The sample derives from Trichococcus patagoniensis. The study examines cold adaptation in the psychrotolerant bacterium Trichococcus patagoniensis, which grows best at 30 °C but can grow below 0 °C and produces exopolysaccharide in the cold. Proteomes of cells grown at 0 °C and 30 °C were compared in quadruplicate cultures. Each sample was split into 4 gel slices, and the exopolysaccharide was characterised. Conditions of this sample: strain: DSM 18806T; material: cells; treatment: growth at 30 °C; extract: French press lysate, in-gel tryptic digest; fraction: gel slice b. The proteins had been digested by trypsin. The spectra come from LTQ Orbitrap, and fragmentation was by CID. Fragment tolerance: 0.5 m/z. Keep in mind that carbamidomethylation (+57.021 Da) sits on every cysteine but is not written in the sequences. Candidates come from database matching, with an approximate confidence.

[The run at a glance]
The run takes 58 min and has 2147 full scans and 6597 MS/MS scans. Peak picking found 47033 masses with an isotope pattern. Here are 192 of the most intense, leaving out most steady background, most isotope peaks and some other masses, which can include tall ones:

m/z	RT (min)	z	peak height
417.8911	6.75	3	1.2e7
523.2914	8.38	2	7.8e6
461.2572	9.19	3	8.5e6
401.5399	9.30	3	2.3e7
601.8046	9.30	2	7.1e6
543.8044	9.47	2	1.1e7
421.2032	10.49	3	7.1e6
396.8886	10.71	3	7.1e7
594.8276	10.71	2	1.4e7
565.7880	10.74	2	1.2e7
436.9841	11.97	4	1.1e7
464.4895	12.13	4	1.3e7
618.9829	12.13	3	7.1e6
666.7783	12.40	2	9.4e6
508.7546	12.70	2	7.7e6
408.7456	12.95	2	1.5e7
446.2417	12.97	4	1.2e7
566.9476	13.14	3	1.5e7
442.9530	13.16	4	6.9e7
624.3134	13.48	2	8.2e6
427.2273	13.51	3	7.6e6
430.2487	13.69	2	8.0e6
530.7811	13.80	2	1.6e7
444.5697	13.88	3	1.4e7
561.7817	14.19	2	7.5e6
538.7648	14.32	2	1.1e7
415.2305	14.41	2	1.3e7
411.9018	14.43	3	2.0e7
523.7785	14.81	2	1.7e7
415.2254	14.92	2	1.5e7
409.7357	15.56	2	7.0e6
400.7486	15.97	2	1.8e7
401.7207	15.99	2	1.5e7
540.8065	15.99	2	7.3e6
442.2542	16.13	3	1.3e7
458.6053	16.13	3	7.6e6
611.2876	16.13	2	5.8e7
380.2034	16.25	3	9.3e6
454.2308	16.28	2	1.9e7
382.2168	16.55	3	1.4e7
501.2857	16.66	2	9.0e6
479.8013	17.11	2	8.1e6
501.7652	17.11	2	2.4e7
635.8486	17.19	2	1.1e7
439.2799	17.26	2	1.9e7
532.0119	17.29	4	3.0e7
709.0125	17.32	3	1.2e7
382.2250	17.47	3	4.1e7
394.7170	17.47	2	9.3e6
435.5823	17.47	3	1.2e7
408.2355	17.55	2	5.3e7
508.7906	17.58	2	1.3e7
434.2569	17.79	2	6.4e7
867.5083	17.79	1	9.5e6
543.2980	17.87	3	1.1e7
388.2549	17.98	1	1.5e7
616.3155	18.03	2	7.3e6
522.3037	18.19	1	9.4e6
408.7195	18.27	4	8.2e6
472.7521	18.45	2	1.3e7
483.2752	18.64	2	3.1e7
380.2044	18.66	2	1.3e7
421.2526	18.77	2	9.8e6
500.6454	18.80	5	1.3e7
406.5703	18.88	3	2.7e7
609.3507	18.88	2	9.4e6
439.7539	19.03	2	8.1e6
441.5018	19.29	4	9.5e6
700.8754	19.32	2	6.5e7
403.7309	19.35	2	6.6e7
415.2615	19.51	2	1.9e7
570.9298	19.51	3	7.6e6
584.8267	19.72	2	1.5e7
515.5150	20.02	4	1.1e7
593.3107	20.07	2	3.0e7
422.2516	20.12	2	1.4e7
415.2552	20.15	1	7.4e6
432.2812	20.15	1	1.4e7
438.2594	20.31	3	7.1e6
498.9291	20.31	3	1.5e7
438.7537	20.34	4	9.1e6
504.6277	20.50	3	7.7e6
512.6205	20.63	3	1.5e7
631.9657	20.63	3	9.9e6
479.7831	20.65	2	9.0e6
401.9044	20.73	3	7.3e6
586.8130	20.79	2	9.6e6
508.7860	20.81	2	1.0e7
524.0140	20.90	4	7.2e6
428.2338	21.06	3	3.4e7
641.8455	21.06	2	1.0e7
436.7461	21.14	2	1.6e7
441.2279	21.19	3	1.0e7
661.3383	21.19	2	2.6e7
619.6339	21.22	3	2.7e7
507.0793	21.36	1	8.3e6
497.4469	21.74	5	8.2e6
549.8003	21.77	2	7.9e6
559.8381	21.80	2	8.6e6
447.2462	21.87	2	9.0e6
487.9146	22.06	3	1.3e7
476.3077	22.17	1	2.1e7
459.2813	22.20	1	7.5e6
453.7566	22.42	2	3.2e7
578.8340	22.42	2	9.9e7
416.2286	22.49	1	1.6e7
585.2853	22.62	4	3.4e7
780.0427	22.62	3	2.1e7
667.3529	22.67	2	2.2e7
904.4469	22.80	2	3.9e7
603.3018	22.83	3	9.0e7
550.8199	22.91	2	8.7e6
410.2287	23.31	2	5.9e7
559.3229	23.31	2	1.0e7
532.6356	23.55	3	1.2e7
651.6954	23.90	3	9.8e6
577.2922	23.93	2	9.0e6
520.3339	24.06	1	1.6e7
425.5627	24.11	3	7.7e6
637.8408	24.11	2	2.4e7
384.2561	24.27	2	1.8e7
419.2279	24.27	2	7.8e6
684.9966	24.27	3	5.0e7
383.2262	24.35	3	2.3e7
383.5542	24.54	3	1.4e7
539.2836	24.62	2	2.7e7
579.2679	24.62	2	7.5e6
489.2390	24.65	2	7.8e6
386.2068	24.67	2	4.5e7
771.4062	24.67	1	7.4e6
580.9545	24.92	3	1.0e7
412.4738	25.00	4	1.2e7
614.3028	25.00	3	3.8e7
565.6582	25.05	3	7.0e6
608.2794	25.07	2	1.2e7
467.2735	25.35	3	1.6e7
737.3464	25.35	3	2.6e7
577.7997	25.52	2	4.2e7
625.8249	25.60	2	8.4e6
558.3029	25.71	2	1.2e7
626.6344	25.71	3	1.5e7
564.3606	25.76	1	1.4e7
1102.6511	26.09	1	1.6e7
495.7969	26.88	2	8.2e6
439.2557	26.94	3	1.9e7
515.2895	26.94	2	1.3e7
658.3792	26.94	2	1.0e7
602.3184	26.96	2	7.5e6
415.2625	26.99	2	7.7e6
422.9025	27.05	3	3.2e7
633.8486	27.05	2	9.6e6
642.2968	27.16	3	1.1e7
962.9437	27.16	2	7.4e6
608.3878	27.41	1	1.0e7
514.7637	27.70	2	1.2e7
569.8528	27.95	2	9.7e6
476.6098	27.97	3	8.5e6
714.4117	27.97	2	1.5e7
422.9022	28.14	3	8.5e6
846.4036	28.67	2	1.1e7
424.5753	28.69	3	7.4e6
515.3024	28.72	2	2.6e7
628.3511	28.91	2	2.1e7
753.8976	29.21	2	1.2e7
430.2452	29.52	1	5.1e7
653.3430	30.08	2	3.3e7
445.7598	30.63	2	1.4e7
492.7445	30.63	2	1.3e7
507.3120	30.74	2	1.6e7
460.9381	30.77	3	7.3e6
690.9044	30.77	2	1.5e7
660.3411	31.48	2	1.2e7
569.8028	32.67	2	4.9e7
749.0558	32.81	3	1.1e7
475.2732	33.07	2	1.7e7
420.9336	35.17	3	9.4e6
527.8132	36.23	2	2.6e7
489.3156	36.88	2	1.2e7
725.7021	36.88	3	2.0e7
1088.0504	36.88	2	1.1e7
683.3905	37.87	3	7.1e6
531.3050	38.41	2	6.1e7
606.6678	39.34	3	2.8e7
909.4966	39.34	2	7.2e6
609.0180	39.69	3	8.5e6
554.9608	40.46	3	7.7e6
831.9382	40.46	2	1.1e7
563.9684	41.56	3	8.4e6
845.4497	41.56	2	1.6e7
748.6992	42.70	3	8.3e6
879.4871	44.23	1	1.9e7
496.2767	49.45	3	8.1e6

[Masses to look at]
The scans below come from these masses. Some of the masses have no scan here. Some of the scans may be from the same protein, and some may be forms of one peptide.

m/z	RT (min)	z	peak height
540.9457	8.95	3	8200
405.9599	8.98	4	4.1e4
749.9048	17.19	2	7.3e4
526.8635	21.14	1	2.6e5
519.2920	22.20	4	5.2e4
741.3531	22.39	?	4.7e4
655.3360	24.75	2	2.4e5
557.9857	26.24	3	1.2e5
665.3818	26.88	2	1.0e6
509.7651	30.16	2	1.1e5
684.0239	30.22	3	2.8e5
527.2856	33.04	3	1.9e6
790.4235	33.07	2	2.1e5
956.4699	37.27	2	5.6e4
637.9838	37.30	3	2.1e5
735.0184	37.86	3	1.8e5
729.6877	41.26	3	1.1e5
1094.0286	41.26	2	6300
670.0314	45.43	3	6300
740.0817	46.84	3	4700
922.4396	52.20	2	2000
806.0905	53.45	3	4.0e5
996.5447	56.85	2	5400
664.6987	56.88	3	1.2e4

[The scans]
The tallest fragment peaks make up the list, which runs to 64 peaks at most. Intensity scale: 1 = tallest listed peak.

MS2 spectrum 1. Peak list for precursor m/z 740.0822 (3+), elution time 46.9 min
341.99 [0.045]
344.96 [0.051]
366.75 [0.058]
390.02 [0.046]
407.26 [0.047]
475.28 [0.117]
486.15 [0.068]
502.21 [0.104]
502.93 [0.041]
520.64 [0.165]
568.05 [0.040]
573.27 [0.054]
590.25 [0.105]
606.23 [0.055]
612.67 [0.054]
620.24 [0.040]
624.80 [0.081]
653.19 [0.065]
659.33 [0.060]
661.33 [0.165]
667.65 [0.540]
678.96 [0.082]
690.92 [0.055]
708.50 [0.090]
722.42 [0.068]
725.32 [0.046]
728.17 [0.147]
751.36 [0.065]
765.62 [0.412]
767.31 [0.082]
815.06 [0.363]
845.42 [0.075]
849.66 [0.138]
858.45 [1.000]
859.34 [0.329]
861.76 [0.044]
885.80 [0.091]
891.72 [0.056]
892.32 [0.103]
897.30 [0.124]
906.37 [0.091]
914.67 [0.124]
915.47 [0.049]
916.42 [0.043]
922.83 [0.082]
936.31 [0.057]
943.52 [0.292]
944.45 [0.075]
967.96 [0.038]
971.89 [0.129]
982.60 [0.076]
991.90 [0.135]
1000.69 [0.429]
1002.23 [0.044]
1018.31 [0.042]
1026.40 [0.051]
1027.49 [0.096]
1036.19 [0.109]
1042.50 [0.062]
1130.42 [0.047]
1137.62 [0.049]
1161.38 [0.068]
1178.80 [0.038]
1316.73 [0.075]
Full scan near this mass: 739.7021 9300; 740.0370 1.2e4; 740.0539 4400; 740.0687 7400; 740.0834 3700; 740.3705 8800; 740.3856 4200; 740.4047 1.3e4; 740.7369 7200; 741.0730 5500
Interpreted peaks: y15(2+) at 858.45, y18(3+) or b12(2+) at 667.65, y18(2+) at 1000.69, y13(2+) at 765.62, y14(2+) at 815.06, y17(2+) at 943.52, y15-H2O(2+) at 849.66, a5 at 475.28, y19(2+) at 1036.19, b6 at 590.25, y12(2+) at 708.50, b17(2+) at 922.83, b12-H2O at 1316.73, b5-NH3 at 486.15, b6-NH3 at 573.27, b4 at 390.02
Assignment: FANGLSVNDFLRPNSVLNLK - 0.90
Protein: Histidinol dehydrogenase (hisD, A0A2T5IDB5)

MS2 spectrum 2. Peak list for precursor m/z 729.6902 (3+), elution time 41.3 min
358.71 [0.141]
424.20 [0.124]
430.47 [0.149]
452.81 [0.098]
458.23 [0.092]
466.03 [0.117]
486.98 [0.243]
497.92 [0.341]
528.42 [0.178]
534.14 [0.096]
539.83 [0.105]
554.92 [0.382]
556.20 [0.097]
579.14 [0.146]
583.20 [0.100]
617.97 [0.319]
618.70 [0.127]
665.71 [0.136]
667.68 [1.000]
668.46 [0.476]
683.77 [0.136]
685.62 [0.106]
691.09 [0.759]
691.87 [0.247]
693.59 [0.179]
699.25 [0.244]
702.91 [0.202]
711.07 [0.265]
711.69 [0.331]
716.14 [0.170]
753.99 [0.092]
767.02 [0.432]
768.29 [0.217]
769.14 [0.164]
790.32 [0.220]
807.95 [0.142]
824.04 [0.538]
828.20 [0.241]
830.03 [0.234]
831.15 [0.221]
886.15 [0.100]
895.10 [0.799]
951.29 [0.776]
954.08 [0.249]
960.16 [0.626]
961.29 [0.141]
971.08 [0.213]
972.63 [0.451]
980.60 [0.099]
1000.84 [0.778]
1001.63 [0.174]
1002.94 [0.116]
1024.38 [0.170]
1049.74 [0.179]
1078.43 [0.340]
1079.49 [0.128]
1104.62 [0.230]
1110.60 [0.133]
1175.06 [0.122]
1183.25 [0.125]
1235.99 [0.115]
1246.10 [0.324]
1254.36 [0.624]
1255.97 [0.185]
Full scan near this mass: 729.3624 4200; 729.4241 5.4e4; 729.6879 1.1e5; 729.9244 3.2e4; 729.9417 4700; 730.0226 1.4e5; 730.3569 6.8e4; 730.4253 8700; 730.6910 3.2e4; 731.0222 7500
Interpreted peaks: y14(2+) at 895.10, y16(2+) at 1000.84, y15(2+) at 951.29, y9 at 1078.43, y10(2+) at 617.97, y11(2+) at 699.25, b7 at 790.32, b5 at 528.42, y9 isotope at 1079.49, y9(2+) at 539.83, y5-H2O at 556.20
Assignment: SVVLEDFYRPEFMPSNEK - 0.90
Protein: NADPH-dependent 2,4-dienoyl-CoA reductase/sulfur reductase-like enzyme (C8U37_10186, A0A2T5IR02)

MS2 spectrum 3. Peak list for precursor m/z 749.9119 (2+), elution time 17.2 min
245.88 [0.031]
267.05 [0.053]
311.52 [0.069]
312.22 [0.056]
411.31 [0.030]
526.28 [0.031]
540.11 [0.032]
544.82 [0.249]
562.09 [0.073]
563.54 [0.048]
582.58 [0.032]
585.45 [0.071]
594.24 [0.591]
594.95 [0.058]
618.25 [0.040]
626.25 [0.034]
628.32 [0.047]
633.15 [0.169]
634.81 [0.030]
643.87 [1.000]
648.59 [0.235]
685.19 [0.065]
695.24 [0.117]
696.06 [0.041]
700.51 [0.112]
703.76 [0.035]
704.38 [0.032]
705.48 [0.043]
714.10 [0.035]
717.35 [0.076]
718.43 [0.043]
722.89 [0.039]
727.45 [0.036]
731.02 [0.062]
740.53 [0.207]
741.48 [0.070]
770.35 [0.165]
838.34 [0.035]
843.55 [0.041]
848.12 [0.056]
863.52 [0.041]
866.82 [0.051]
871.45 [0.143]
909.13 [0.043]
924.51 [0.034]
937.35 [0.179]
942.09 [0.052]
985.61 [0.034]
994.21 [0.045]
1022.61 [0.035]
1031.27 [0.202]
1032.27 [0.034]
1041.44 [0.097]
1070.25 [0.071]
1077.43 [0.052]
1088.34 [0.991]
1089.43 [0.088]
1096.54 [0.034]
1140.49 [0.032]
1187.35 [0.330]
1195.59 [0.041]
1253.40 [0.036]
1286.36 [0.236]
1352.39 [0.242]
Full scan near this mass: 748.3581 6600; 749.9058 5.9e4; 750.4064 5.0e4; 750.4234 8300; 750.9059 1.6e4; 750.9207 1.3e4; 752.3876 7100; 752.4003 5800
Interpreted peaks: y13(2+) at 643.87, y11 at 1088.34, y12(2+) at 594.24, y12 at 1187.35, y11(2+) at 544.82, b14 at 1352.39, y13 at 1286.36, parent-H2O(2+) at 740.53, y10 at 1031.27, b9 at 937.35, y7 at 633.15, y8 at 770.35, y9 at 871.45, y14(2+) at 700.51, y11 isotope at 1089.43, y6 at 562.09, y11-H2O at 1070.25, b11-H2O at 1077.43, b10 at 994.21, b13 at 1253.40, y10 isotope at 1032.27, y2 at 245.88
Assignment: VIVVGCTHAGTSAVK - 0.99
Protein: NADPH-dependent 2,4-dienoyl-CoA reductase/sulfur reductase-like enzyme (C8U37_10186, A0A2T5IR02)

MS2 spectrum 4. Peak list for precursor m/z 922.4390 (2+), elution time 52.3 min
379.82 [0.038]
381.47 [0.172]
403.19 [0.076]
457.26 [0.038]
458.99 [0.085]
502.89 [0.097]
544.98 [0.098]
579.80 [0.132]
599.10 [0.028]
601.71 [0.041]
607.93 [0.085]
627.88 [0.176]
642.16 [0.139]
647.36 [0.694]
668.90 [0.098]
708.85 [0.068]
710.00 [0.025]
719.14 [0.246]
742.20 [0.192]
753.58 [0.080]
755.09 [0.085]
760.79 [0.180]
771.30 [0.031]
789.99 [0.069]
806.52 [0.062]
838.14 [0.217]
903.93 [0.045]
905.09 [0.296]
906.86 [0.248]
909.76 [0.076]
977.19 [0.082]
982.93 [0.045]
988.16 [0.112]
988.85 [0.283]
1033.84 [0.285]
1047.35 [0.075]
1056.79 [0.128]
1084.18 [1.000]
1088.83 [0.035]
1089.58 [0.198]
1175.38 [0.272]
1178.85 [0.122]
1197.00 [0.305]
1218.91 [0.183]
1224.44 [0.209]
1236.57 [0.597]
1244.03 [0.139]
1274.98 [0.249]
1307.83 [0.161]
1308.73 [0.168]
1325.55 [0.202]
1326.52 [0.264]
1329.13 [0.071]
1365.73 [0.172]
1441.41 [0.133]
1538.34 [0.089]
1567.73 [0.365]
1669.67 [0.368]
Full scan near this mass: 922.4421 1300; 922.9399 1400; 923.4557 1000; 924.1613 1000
Interpreted peaks: y5 at 647.36, y10 at 1236.57, b14 at 1669.67, y13 at 1567.73, b11 at 1326.52, y9 at 1089.58, y11 at 1365.73, b11-H2O at 1308.73, y3 at 403.19
Assignment: YLDSEFTDILEDDLR - 0.99
Protein: NADPH-dependent 2,4-dienoyl-CoA reductase/sulfur reductase-like enzyme (C8U37_10186, A0A2T5IR02)

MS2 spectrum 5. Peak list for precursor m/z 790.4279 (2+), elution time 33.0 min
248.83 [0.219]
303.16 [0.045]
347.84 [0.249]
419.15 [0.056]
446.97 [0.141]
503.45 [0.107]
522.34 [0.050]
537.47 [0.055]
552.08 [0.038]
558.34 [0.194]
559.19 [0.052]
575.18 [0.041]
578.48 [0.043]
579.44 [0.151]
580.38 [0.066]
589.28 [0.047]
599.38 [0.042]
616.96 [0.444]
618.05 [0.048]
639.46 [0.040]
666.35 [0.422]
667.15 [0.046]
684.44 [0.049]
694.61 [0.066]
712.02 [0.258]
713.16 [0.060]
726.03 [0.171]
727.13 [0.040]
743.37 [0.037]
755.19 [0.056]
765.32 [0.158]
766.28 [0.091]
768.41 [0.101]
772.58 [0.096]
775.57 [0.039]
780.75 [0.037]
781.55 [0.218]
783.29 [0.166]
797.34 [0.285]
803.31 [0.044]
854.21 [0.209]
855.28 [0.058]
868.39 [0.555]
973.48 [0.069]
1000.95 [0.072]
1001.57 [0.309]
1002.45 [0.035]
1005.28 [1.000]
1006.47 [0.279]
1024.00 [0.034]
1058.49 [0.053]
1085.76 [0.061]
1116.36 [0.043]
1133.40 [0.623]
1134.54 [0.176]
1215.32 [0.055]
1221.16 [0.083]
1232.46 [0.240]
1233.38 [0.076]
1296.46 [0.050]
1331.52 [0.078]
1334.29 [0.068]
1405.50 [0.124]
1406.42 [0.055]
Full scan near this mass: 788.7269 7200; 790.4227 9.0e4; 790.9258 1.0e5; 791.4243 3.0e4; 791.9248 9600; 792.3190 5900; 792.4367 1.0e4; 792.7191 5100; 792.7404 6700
Interpreted peaks: y9 at 1005.28, y10 at 1133.40, y8 at 868.39, y11(2+) at 616.96, y12(2+) at 666.35, b9 at 1001.57, y7 at 797.34, y9 isotope at 1006.47, b6 at 712.02, b3 at 347.84, y11 at 1232.46, b2 at 248.83, parent-H2O(2+) at 781.55, b8 at 854.21, y10 isotope at 1134.54, y6 at 726.03, b7 at 783.29, b7-H2O at 765.32, b4 at 446.97, b13 at 1405.50, y9(2+) at 503.45, b7-H2O isotope at 766.28, b11 at 1221.16, y12 at 1331.52, y11 isotope at 1233.38, b12 at 1334.29, b6 isotope at 713.16, b8 isotope at 855.28, a7 at 755.19, a4 at 419.15, b13 isotope at 1406.42, b10 at 1058.49, y4 at 522.34, y10-NH3 at 1116.36, b5 at 575.18, y6 isotope at 727.13, b9 isotope at 1002.45
Assignment: TFVVQHAAFGYIAR - 0.99
Protein: Zinc transport system substrate-binding protein (C8U37_10356, A0A2T5IPC5)

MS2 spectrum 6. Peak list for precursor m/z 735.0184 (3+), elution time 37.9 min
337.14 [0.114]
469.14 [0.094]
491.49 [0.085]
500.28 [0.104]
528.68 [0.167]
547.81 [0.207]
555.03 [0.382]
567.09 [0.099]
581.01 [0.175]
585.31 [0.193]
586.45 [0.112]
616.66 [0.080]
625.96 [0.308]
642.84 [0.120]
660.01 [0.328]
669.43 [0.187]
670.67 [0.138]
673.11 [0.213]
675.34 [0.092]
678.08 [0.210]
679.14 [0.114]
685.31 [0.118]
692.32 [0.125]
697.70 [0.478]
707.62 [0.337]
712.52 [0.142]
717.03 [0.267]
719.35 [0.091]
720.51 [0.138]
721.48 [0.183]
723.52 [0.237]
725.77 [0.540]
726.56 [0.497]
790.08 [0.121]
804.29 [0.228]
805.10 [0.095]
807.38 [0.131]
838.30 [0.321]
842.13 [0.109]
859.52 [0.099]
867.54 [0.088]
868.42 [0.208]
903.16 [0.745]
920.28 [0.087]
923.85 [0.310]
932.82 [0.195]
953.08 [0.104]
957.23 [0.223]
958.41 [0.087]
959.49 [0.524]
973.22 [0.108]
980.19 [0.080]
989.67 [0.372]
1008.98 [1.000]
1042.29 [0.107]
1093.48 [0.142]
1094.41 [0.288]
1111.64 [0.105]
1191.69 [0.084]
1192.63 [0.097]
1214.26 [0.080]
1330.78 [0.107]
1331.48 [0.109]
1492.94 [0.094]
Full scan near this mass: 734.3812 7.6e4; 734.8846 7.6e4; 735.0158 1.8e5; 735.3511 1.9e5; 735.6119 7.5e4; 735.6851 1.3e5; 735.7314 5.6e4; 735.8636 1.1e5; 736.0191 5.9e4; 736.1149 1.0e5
Against scan 2, the neutral mass is about 15.98 Da heavier. Moved by the same mass, divided by the ion's charge: that scan's y9 to 1094.41, y9(2+) to 547.81, y10(2+) to 625.96, y11(2+) to 707.62, y14(2+) to 903.16.
Interpreted peaks: y16(2+) at 1008.98, y14(2+) at 903.16, y15(2+) at 959.49, b9(2+) at 555.03, y11(2+) at 707.62, y13(2+) at 838.30, y10(2+) at 625.96, y9 at 1094.41, y16(3+) at 673.11, y7 at 868.42, y9(2+) at 547.81, y6 at 721.48, a5 at 500.28
Assignment: SVVLEDFYRPEFM(+15.99)PSNEK - 0.99
Protein: NADPH-dependent 2,4-dienoyl-CoA reductase/sulfur reductase-like enzyme (C8U37_10186, A0A2T5IR02)

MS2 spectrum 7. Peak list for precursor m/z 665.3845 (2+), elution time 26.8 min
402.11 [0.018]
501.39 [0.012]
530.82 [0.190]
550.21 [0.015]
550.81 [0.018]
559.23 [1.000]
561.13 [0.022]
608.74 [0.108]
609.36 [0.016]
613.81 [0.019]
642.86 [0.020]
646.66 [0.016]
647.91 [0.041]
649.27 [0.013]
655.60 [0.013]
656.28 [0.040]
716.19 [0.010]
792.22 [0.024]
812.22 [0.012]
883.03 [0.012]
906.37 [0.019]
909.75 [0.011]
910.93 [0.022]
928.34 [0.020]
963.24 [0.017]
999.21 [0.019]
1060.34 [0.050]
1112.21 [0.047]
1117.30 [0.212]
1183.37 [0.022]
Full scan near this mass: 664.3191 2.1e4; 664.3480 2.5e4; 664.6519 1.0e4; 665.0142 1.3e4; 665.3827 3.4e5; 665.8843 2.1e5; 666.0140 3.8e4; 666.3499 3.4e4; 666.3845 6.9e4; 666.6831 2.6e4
Interpreted peaks: y11(2+) at 559.23, y11 at 1117.30, y10(2+) at 530.82, y12(2+) at 608.74, y10 at 1060.34, b11 at 1112.21, b7-H2O at 647.91, parent-H2O(2+) at 656.28, y7 at 792.22, b12 at 1183.37
Assignment: IVGPGNQYVALAK - 0.99
Protein: Histidinol dehydrogenase (hisD, A0A2T5IDB5)

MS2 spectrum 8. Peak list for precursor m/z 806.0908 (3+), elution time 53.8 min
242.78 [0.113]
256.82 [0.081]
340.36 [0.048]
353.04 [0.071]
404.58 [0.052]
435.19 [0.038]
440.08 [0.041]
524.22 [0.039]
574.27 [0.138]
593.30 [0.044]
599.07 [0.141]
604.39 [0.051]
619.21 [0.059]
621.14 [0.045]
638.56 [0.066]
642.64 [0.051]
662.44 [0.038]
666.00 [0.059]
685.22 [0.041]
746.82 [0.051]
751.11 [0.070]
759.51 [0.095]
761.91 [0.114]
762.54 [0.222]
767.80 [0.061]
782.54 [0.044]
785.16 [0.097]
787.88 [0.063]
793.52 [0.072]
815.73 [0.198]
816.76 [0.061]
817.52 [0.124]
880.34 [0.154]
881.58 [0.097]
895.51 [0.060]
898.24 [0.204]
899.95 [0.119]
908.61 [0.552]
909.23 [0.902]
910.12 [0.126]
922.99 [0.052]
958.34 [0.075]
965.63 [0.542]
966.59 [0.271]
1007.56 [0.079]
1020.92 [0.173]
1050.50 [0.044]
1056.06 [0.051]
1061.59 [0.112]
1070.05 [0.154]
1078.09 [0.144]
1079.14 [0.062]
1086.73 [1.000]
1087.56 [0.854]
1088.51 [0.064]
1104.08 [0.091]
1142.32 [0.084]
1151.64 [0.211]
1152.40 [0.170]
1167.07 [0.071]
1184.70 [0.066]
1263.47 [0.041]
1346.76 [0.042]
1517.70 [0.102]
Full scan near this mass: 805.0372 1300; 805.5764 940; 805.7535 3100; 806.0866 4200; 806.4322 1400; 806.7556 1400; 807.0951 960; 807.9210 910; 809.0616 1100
Interpreted peaks: none made
Assignment: no confident match

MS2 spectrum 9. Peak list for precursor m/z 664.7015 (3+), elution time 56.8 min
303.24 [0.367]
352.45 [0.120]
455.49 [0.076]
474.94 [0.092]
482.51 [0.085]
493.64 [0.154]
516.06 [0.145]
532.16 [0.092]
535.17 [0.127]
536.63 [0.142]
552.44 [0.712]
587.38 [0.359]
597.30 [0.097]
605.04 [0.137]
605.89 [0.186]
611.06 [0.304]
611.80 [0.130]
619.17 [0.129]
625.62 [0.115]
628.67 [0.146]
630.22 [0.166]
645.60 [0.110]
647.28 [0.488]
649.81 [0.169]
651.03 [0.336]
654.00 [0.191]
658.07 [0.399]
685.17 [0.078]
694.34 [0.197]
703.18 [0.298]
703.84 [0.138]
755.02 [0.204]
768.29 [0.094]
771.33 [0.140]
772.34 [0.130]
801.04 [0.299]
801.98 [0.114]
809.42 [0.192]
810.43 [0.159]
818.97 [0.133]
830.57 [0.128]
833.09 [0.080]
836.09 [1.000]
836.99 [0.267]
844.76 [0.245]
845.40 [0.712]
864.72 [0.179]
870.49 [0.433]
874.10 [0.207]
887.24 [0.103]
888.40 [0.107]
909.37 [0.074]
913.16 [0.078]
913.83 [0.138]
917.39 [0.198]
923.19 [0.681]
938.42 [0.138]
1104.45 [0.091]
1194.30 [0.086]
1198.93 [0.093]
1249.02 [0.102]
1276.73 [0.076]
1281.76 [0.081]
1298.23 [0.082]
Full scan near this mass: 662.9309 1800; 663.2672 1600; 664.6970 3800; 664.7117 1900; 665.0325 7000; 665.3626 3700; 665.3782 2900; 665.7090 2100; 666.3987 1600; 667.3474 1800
Interpreted peaks: y17(2+) at 836.09, b17(2+) at 845.40, b19(2+) at 923.19, y9 at 870.49, y3 at 303.24, y6 at 587.38, b12(2+) at 611.06, b16-H2O(2+) at 801.04, b18(2+) at 874.10, y18(2+) at 917.39, b14-H2O(2+) at 694.34, y8 at 771.33, b14(2+) at 703.84, y5-H2O at 455.49, y18-NH3(2+) at 909.37
Assignment: ASYPSTVLMTAVLANVAGVK - 0.90
Protein: Histidinol dehydrogenase (hisD, A0A2T5IDB5)

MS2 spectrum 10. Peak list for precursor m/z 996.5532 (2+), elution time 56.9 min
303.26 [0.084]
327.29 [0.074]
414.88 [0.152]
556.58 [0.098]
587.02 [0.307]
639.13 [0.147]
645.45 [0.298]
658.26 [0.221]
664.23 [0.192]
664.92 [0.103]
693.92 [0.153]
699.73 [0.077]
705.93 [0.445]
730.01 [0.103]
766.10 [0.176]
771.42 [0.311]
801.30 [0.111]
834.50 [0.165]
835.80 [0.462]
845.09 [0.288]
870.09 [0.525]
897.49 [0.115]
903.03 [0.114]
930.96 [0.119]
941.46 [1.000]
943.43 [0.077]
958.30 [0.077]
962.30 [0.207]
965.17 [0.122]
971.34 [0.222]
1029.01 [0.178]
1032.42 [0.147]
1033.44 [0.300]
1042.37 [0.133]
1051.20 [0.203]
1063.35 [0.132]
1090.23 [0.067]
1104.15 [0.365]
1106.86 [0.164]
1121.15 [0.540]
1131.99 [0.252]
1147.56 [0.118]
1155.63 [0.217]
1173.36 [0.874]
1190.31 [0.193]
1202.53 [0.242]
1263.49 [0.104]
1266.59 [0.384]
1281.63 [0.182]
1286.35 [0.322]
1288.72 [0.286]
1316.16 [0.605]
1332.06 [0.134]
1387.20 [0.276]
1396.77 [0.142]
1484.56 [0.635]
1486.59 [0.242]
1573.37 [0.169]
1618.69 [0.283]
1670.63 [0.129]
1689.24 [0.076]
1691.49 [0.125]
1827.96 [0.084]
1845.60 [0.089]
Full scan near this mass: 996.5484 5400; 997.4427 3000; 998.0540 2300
Same neutral mass as scan 9, at another charge and at about the same time. Recurring here: scan 9's y6, y8, y9 and y17(2+).
Interpreted peaks: y10 at 941.46, y12 at 1173.36, y9 at 870.09, y17(2+) at 835.80, b7 at 705.93, b11-H2O at 1104.15, y13 at 1286.35, y8 at 771.42, y6 at 587.02, b16 at 1618.69, y15 at 1486.59, y7 at 658.26, b10 at 1051.20, y11 at 1042.37, y17 at 1670.63, b8-H2O at 801.30, b19 at 1845.60
Assignment: ASYPSTVLMTAVLANVAGVK - 0.99
Protein: Histidinol dehydrogenase (hisD, A0A2T5IDB5)

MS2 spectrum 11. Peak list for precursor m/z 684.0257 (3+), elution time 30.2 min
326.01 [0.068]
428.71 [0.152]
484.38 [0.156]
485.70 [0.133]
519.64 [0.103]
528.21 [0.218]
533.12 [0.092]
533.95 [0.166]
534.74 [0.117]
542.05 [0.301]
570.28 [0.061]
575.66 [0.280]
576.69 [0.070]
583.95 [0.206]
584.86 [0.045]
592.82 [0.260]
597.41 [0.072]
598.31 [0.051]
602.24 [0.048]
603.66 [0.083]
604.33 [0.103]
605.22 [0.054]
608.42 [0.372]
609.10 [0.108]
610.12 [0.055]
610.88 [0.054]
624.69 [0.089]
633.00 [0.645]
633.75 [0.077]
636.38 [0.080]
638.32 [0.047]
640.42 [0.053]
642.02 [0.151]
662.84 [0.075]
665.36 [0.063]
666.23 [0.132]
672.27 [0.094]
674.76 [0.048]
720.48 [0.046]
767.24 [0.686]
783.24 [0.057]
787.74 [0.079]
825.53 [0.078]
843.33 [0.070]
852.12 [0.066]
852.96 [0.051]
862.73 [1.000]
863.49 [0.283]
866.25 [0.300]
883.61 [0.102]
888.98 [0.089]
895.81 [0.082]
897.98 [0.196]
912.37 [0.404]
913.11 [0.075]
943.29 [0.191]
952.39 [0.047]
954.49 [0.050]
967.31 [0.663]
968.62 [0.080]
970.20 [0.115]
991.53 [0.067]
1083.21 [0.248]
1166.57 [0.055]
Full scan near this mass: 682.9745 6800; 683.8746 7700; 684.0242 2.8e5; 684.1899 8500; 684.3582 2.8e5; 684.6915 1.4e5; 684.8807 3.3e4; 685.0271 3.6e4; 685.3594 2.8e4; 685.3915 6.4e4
Interpreted peaks: y6 at 767.24, y8 at 967.31, b10(2+) at 542.05, y7 at 866.25, b11(2+) at 592.82, y15(2+) at 897.98, b17-H2O(2+) at 943.29, y8(2+) at 484.38, b8(2+) at 428.71, b12(2+) at 642.02, b9(2+) at 485.70, b9 at 970.20, b10-H2O(2+) at 533.12, y15-H2O(2+) at 888.98, b16(2+) at 895.81, b14(2+) at 787.74, b15-H2O(2+) at 843.33, y16(2+) at 954.49
Assignment: AALEEARDNITVYQESIK - 0.99
Protein: Histidinol dehydrogenase (hisD, A0A2T5IDB5)

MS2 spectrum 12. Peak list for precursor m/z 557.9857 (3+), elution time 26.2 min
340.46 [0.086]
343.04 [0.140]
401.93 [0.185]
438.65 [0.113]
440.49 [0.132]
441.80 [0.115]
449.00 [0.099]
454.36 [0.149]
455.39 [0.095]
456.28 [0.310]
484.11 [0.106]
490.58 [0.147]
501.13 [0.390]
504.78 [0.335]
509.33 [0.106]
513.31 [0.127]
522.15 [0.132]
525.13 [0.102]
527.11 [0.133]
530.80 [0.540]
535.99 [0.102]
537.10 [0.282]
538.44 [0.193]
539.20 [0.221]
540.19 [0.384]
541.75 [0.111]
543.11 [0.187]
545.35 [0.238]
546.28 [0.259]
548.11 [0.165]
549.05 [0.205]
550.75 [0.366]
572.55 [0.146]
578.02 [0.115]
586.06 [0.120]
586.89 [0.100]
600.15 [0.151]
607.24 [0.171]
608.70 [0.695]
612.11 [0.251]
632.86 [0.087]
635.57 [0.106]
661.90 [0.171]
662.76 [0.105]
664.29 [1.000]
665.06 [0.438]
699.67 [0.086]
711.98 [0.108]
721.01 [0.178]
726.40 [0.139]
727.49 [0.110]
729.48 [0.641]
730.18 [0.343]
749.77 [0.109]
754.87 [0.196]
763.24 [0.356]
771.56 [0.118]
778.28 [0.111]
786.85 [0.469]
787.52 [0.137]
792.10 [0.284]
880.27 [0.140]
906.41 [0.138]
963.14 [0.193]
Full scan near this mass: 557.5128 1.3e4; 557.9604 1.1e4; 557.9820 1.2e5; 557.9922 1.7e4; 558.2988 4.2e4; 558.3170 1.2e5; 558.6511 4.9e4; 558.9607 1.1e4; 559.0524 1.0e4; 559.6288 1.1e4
Against scan 7, this peptide measures about 342.18 Da heavier. Shared peaks include that scan's y7, y10(2+) and y12(2+).
Interpreted peaks: y6 at 664.29, y12(2+) at 608.70, y14(2+) at 729.48, y10(2+) at 530.80, y15(2+) at 786.85, y5 at 501.13, b15(2+) at 763.24, b10(2+) at 504.78, b4 at 456.28, y7 at 792.10, b5-H2O at 537.10, b6 at 612.11, y4 at 401.93, b3 at 343.04, b9 at 880.27, y8 at 906.41, b9(2+) at 440.49, b11(2+) at 586.06, b12(2+) at 635.57
Assignment: VDKIVGPGNQYVALAK - 0.99
Protein: Histidinol dehydrogenase (hisD, A0A2T5IDB5)

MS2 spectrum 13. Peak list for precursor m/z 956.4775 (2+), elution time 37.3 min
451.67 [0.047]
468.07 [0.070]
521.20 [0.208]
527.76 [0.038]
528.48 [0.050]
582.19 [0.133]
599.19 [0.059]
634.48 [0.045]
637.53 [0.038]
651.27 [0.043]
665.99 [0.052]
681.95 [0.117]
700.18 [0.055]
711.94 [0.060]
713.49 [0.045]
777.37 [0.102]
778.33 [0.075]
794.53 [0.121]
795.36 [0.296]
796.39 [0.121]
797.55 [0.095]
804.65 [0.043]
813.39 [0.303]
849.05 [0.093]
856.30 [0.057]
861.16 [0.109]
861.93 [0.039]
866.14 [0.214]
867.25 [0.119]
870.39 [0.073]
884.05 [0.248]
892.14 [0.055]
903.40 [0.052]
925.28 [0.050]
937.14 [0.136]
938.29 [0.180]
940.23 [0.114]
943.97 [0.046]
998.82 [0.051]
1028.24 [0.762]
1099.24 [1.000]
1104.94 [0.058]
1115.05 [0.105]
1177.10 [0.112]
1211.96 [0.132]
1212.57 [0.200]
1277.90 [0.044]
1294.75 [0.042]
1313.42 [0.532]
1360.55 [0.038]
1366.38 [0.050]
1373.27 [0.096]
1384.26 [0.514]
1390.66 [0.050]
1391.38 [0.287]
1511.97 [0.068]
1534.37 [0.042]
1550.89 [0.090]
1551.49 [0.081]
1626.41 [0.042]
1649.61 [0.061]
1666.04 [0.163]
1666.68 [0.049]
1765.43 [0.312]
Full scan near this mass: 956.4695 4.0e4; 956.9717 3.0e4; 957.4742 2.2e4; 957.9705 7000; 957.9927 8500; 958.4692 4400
Interpreted peaks: y9 at 1099.24, y8 at 1028.24, y11 at 1313.42, y12 at 1384.26, b16 at 1765.43, b8 at 813.39, b8-H2O at 795.36, b13 at 1391.38, b9 at 884.05, b9-H2O at 866.14, y4 at 521.20, y10 at 1212.57, b10-NH3 at 938.29, b10-H2O at 937.14, b6-NH3 at 582.19, b8-H2O isotope at 796.39, b7-H2O at 681.95, y7-NH3 at 940.23, y15-H2O(2+) at 861.16, b13-H2O at 1373.27, b14 at 1551.49, y15(2+) at 870.39, b15-NH3 at 1649.61, b6 at 599.19, a9 at 856.30, b7 at 700.18, y12-H2O at 1366.38, b15 at 1666.68, y14-H2O(2+) at 804.65, y14 at 1626.41, b14-NH3 at 1534.37
Assignment: TAINQATLAACYICDVK - 0.99
Protein: Histidinol dehydrogenase (hisD, A0A2T5IDB5)

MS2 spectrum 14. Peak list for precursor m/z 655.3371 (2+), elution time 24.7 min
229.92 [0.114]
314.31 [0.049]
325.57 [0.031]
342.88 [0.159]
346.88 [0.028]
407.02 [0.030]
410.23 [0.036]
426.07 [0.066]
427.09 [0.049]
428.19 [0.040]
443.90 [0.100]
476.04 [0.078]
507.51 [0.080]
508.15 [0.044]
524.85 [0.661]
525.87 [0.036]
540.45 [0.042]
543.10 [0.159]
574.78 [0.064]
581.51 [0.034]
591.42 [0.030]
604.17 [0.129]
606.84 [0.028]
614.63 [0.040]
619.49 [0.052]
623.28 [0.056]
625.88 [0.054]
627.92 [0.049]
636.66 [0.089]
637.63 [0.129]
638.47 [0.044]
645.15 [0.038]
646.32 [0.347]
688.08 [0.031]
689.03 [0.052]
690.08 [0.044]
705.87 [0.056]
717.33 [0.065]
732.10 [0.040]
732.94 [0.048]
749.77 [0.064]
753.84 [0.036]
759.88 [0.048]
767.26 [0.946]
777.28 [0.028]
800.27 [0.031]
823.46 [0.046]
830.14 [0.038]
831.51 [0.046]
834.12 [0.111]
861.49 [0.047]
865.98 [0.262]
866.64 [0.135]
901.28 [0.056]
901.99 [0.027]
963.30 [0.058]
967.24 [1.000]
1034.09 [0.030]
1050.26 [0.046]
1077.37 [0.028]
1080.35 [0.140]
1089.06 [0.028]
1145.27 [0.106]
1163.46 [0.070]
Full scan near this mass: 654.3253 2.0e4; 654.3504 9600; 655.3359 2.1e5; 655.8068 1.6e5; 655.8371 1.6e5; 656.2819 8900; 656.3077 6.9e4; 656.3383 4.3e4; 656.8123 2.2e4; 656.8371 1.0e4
Relative to scan 11, the neutral mass is about 740.40 Da lighter. Recurring here: scan 11's y6, y7 and y8. Moved by the same mass: scan 11's b9 to 229.92 (b2 here).
Interpreted peaks: y8 at 967.24, y6 at 767.26, parent-H2O(2+) at 646.32, y7 at 865.98, b5 at 543.10, b3 at 342.88, y9 at 1080.35, y5 at 604.17, b2 at 229.92, b7 at 834.12, b10-H2O at 1145.27, b4 at 443.90, y4 at 476.04, b10 at 1163.46, b4-H2O at 426.07, b8 at 963.30, b6-NH3 at 689.03, b9 at 1050.26, b6-H2O at 688.08
Assignment: DNITVYQESIK - 0.99
Protein: Histidinol dehydrogenase (hisD, A0A2T5IDB5)

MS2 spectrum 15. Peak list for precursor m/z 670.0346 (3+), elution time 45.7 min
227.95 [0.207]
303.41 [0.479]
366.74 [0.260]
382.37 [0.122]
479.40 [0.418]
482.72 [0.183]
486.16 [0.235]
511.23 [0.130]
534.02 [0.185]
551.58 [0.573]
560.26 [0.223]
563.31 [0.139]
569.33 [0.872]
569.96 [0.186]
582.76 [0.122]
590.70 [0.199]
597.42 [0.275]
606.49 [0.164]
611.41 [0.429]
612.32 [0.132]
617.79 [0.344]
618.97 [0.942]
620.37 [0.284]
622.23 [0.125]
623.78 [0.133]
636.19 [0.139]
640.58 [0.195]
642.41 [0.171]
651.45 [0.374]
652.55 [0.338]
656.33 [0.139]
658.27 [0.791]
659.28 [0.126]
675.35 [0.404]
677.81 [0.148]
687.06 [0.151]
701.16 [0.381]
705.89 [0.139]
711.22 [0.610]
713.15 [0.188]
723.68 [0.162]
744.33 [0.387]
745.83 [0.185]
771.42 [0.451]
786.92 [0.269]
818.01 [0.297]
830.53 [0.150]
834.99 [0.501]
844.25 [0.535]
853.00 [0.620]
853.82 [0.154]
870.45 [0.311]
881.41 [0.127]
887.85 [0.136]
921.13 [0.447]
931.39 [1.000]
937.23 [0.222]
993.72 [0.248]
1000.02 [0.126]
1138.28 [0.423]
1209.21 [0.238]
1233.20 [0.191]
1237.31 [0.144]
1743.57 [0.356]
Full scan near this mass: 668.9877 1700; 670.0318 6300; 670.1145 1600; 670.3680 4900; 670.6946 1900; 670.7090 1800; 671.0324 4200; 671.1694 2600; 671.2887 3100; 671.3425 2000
Compared with scan 10, the neutral mass is about 15.99 Da heavier. Shared peaks include that scan's y7, y8 and y9.
Interpreted peaks: b19(2+) at 931.39, b12(2+) at 618.97, y7 at 658.27, b14(2+) at 711.22, y17(2+) or b17-H2O(2+) at 844.25, y8 at 771.42, y14(2+) at 701.16, y9 at 870.45, b16(2+) at 818.01, b11(2+) at 569.96, b10(2+) at 534.02, y7 isotope at 659.28
Assignment: ASYPSTVLM(+15.99)TAVLANVAGVK - 0.90
Protein: Histidinol dehydrogenase (hisD, A0A2T5IDB5)

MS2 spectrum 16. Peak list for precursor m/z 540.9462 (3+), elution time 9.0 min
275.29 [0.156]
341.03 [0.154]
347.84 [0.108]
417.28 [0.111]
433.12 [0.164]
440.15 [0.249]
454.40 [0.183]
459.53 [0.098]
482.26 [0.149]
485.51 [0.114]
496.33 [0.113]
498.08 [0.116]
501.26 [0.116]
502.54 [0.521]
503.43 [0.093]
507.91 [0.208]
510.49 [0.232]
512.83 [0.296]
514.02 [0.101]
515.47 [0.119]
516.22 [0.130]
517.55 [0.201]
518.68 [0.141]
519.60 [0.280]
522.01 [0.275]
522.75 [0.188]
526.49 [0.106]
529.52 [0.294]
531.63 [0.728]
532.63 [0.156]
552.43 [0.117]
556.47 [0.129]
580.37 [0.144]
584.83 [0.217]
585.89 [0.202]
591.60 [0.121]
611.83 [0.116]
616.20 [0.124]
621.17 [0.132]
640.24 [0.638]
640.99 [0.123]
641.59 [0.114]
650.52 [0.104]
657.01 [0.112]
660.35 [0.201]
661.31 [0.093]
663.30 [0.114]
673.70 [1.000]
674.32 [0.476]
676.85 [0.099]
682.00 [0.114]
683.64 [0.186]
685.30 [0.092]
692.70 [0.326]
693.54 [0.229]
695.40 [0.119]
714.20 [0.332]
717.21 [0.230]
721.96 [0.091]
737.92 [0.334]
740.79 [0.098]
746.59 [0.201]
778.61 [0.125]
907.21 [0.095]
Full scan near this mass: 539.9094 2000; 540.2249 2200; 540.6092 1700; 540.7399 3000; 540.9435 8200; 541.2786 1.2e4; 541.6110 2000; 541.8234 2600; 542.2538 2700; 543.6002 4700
Interpreted peaks: b13(2+) at 673.70, b9(2+) or y10-H2O(2+) at 502.54, b14(2+) at 737.92, y7 at 714.20, y13(2+) at 692.70, b8(2+) at 454.40, y2 at 275.29, b12(2+) at 616.20, b10(2+) at 552.43
Assignment: VHM(+15.99)ESLGHPVAGDKK - 0.98
Protein: Pseudouridine synthase (C8U37_12715, A0A2T5I9Y5)

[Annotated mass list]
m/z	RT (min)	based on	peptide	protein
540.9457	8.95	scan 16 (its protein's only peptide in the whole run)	VHM(+15.99)ESLGHPVAGDKK	Pseudouridine synthase (A0A2T5I9Y5) (rests on one peptide)
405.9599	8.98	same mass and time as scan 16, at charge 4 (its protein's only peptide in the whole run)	VHM(+15.99)ESLGHPVAGDKK	Pseudouridine synthase (A0A2T5I9Y5) (rests on one peptide)
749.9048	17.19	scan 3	VIVVGCTHAGTSAVK	NADPH-dependent 2,4-dienoyl-CoA reductase/sulfur reductase-like enzyme (A0A2T5IR02)
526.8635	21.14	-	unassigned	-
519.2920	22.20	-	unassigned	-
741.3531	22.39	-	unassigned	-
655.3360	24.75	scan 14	DNITVYQESIK	hisD
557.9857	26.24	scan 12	VDKIVGPGNQYVALAK	hisD
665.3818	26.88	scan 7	IVGPGNQYVALAK	hisD
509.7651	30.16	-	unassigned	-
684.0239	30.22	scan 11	AALEEARDNITVYQESIK	hisD
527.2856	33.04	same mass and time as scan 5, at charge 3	TFVVQHAAFGYIAR	Zinc transport system substrate-binding protein (A0A2T5IPC5)
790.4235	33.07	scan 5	TFVVQHAAFGYIAR	Zinc transport system substrate-binding protein (A0A2T5IPC5)
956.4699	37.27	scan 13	TAINQATLAACYICDVK	hisD
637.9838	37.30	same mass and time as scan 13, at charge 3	TAINQATLAACYICDVK	hisD
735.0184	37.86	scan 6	SVVLEDFYRPEFM(+15.99)PSNEK	NADPH-dependent 2,4-dienoyl-CoA reductase/sulfur reductase-like enzyme (A0A2T5IR02)
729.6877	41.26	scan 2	SVVLEDFYRPEFMPSNEK	NADPH-dependent 2,4-dienoyl-CoA reductase/sulfur reductase-like enzyme (A0A2T5IR02)
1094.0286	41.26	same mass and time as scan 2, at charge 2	SVVLEDFYRPEFMPSNEK	NADPH-dependent 2,4-dienoyl-CoA reductase/sulfur reductase-like enzyme (A0A2T5IR02)
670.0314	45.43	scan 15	ASYPSTVLM(+15.99)TAVLANVAGVK	hisD
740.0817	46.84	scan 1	FANGLSVNDFLRPNSVLNLK	hisD
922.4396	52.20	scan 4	YLDSEFTDILEDDLR	NADPH-dependent 2,4-dienoyl-CoA reductase/sulfur reductase-like enzyme (A0A2T5IR02)
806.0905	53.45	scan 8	unassigned	-
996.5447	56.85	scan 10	ASYPSTVLMTAVLANVAGVK	hisD
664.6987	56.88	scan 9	ASYPSTVLMTAVLANVAGVK	hisD

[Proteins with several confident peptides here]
- Scans 1, 7, 9, 10, 11, 12, 13, 14 and 15: 7 peptides of Histidinol dehydrogenase (hisD, A0A2T5IDB5). These scans cover residues 75-92, 120-139, 150-166, 190-205 and 362-381 of its 416 residues.
- Scans 2, 3, 4 and 6: 3 peptides of NADPH-dependent 2,4-dienoyl-CoA reductase/sulfur reductase-like enzyme (C8U37_10186, A0A2T5IR02). These scans cover residues 3-17, 186-200 and 355-372 of its 452 residues.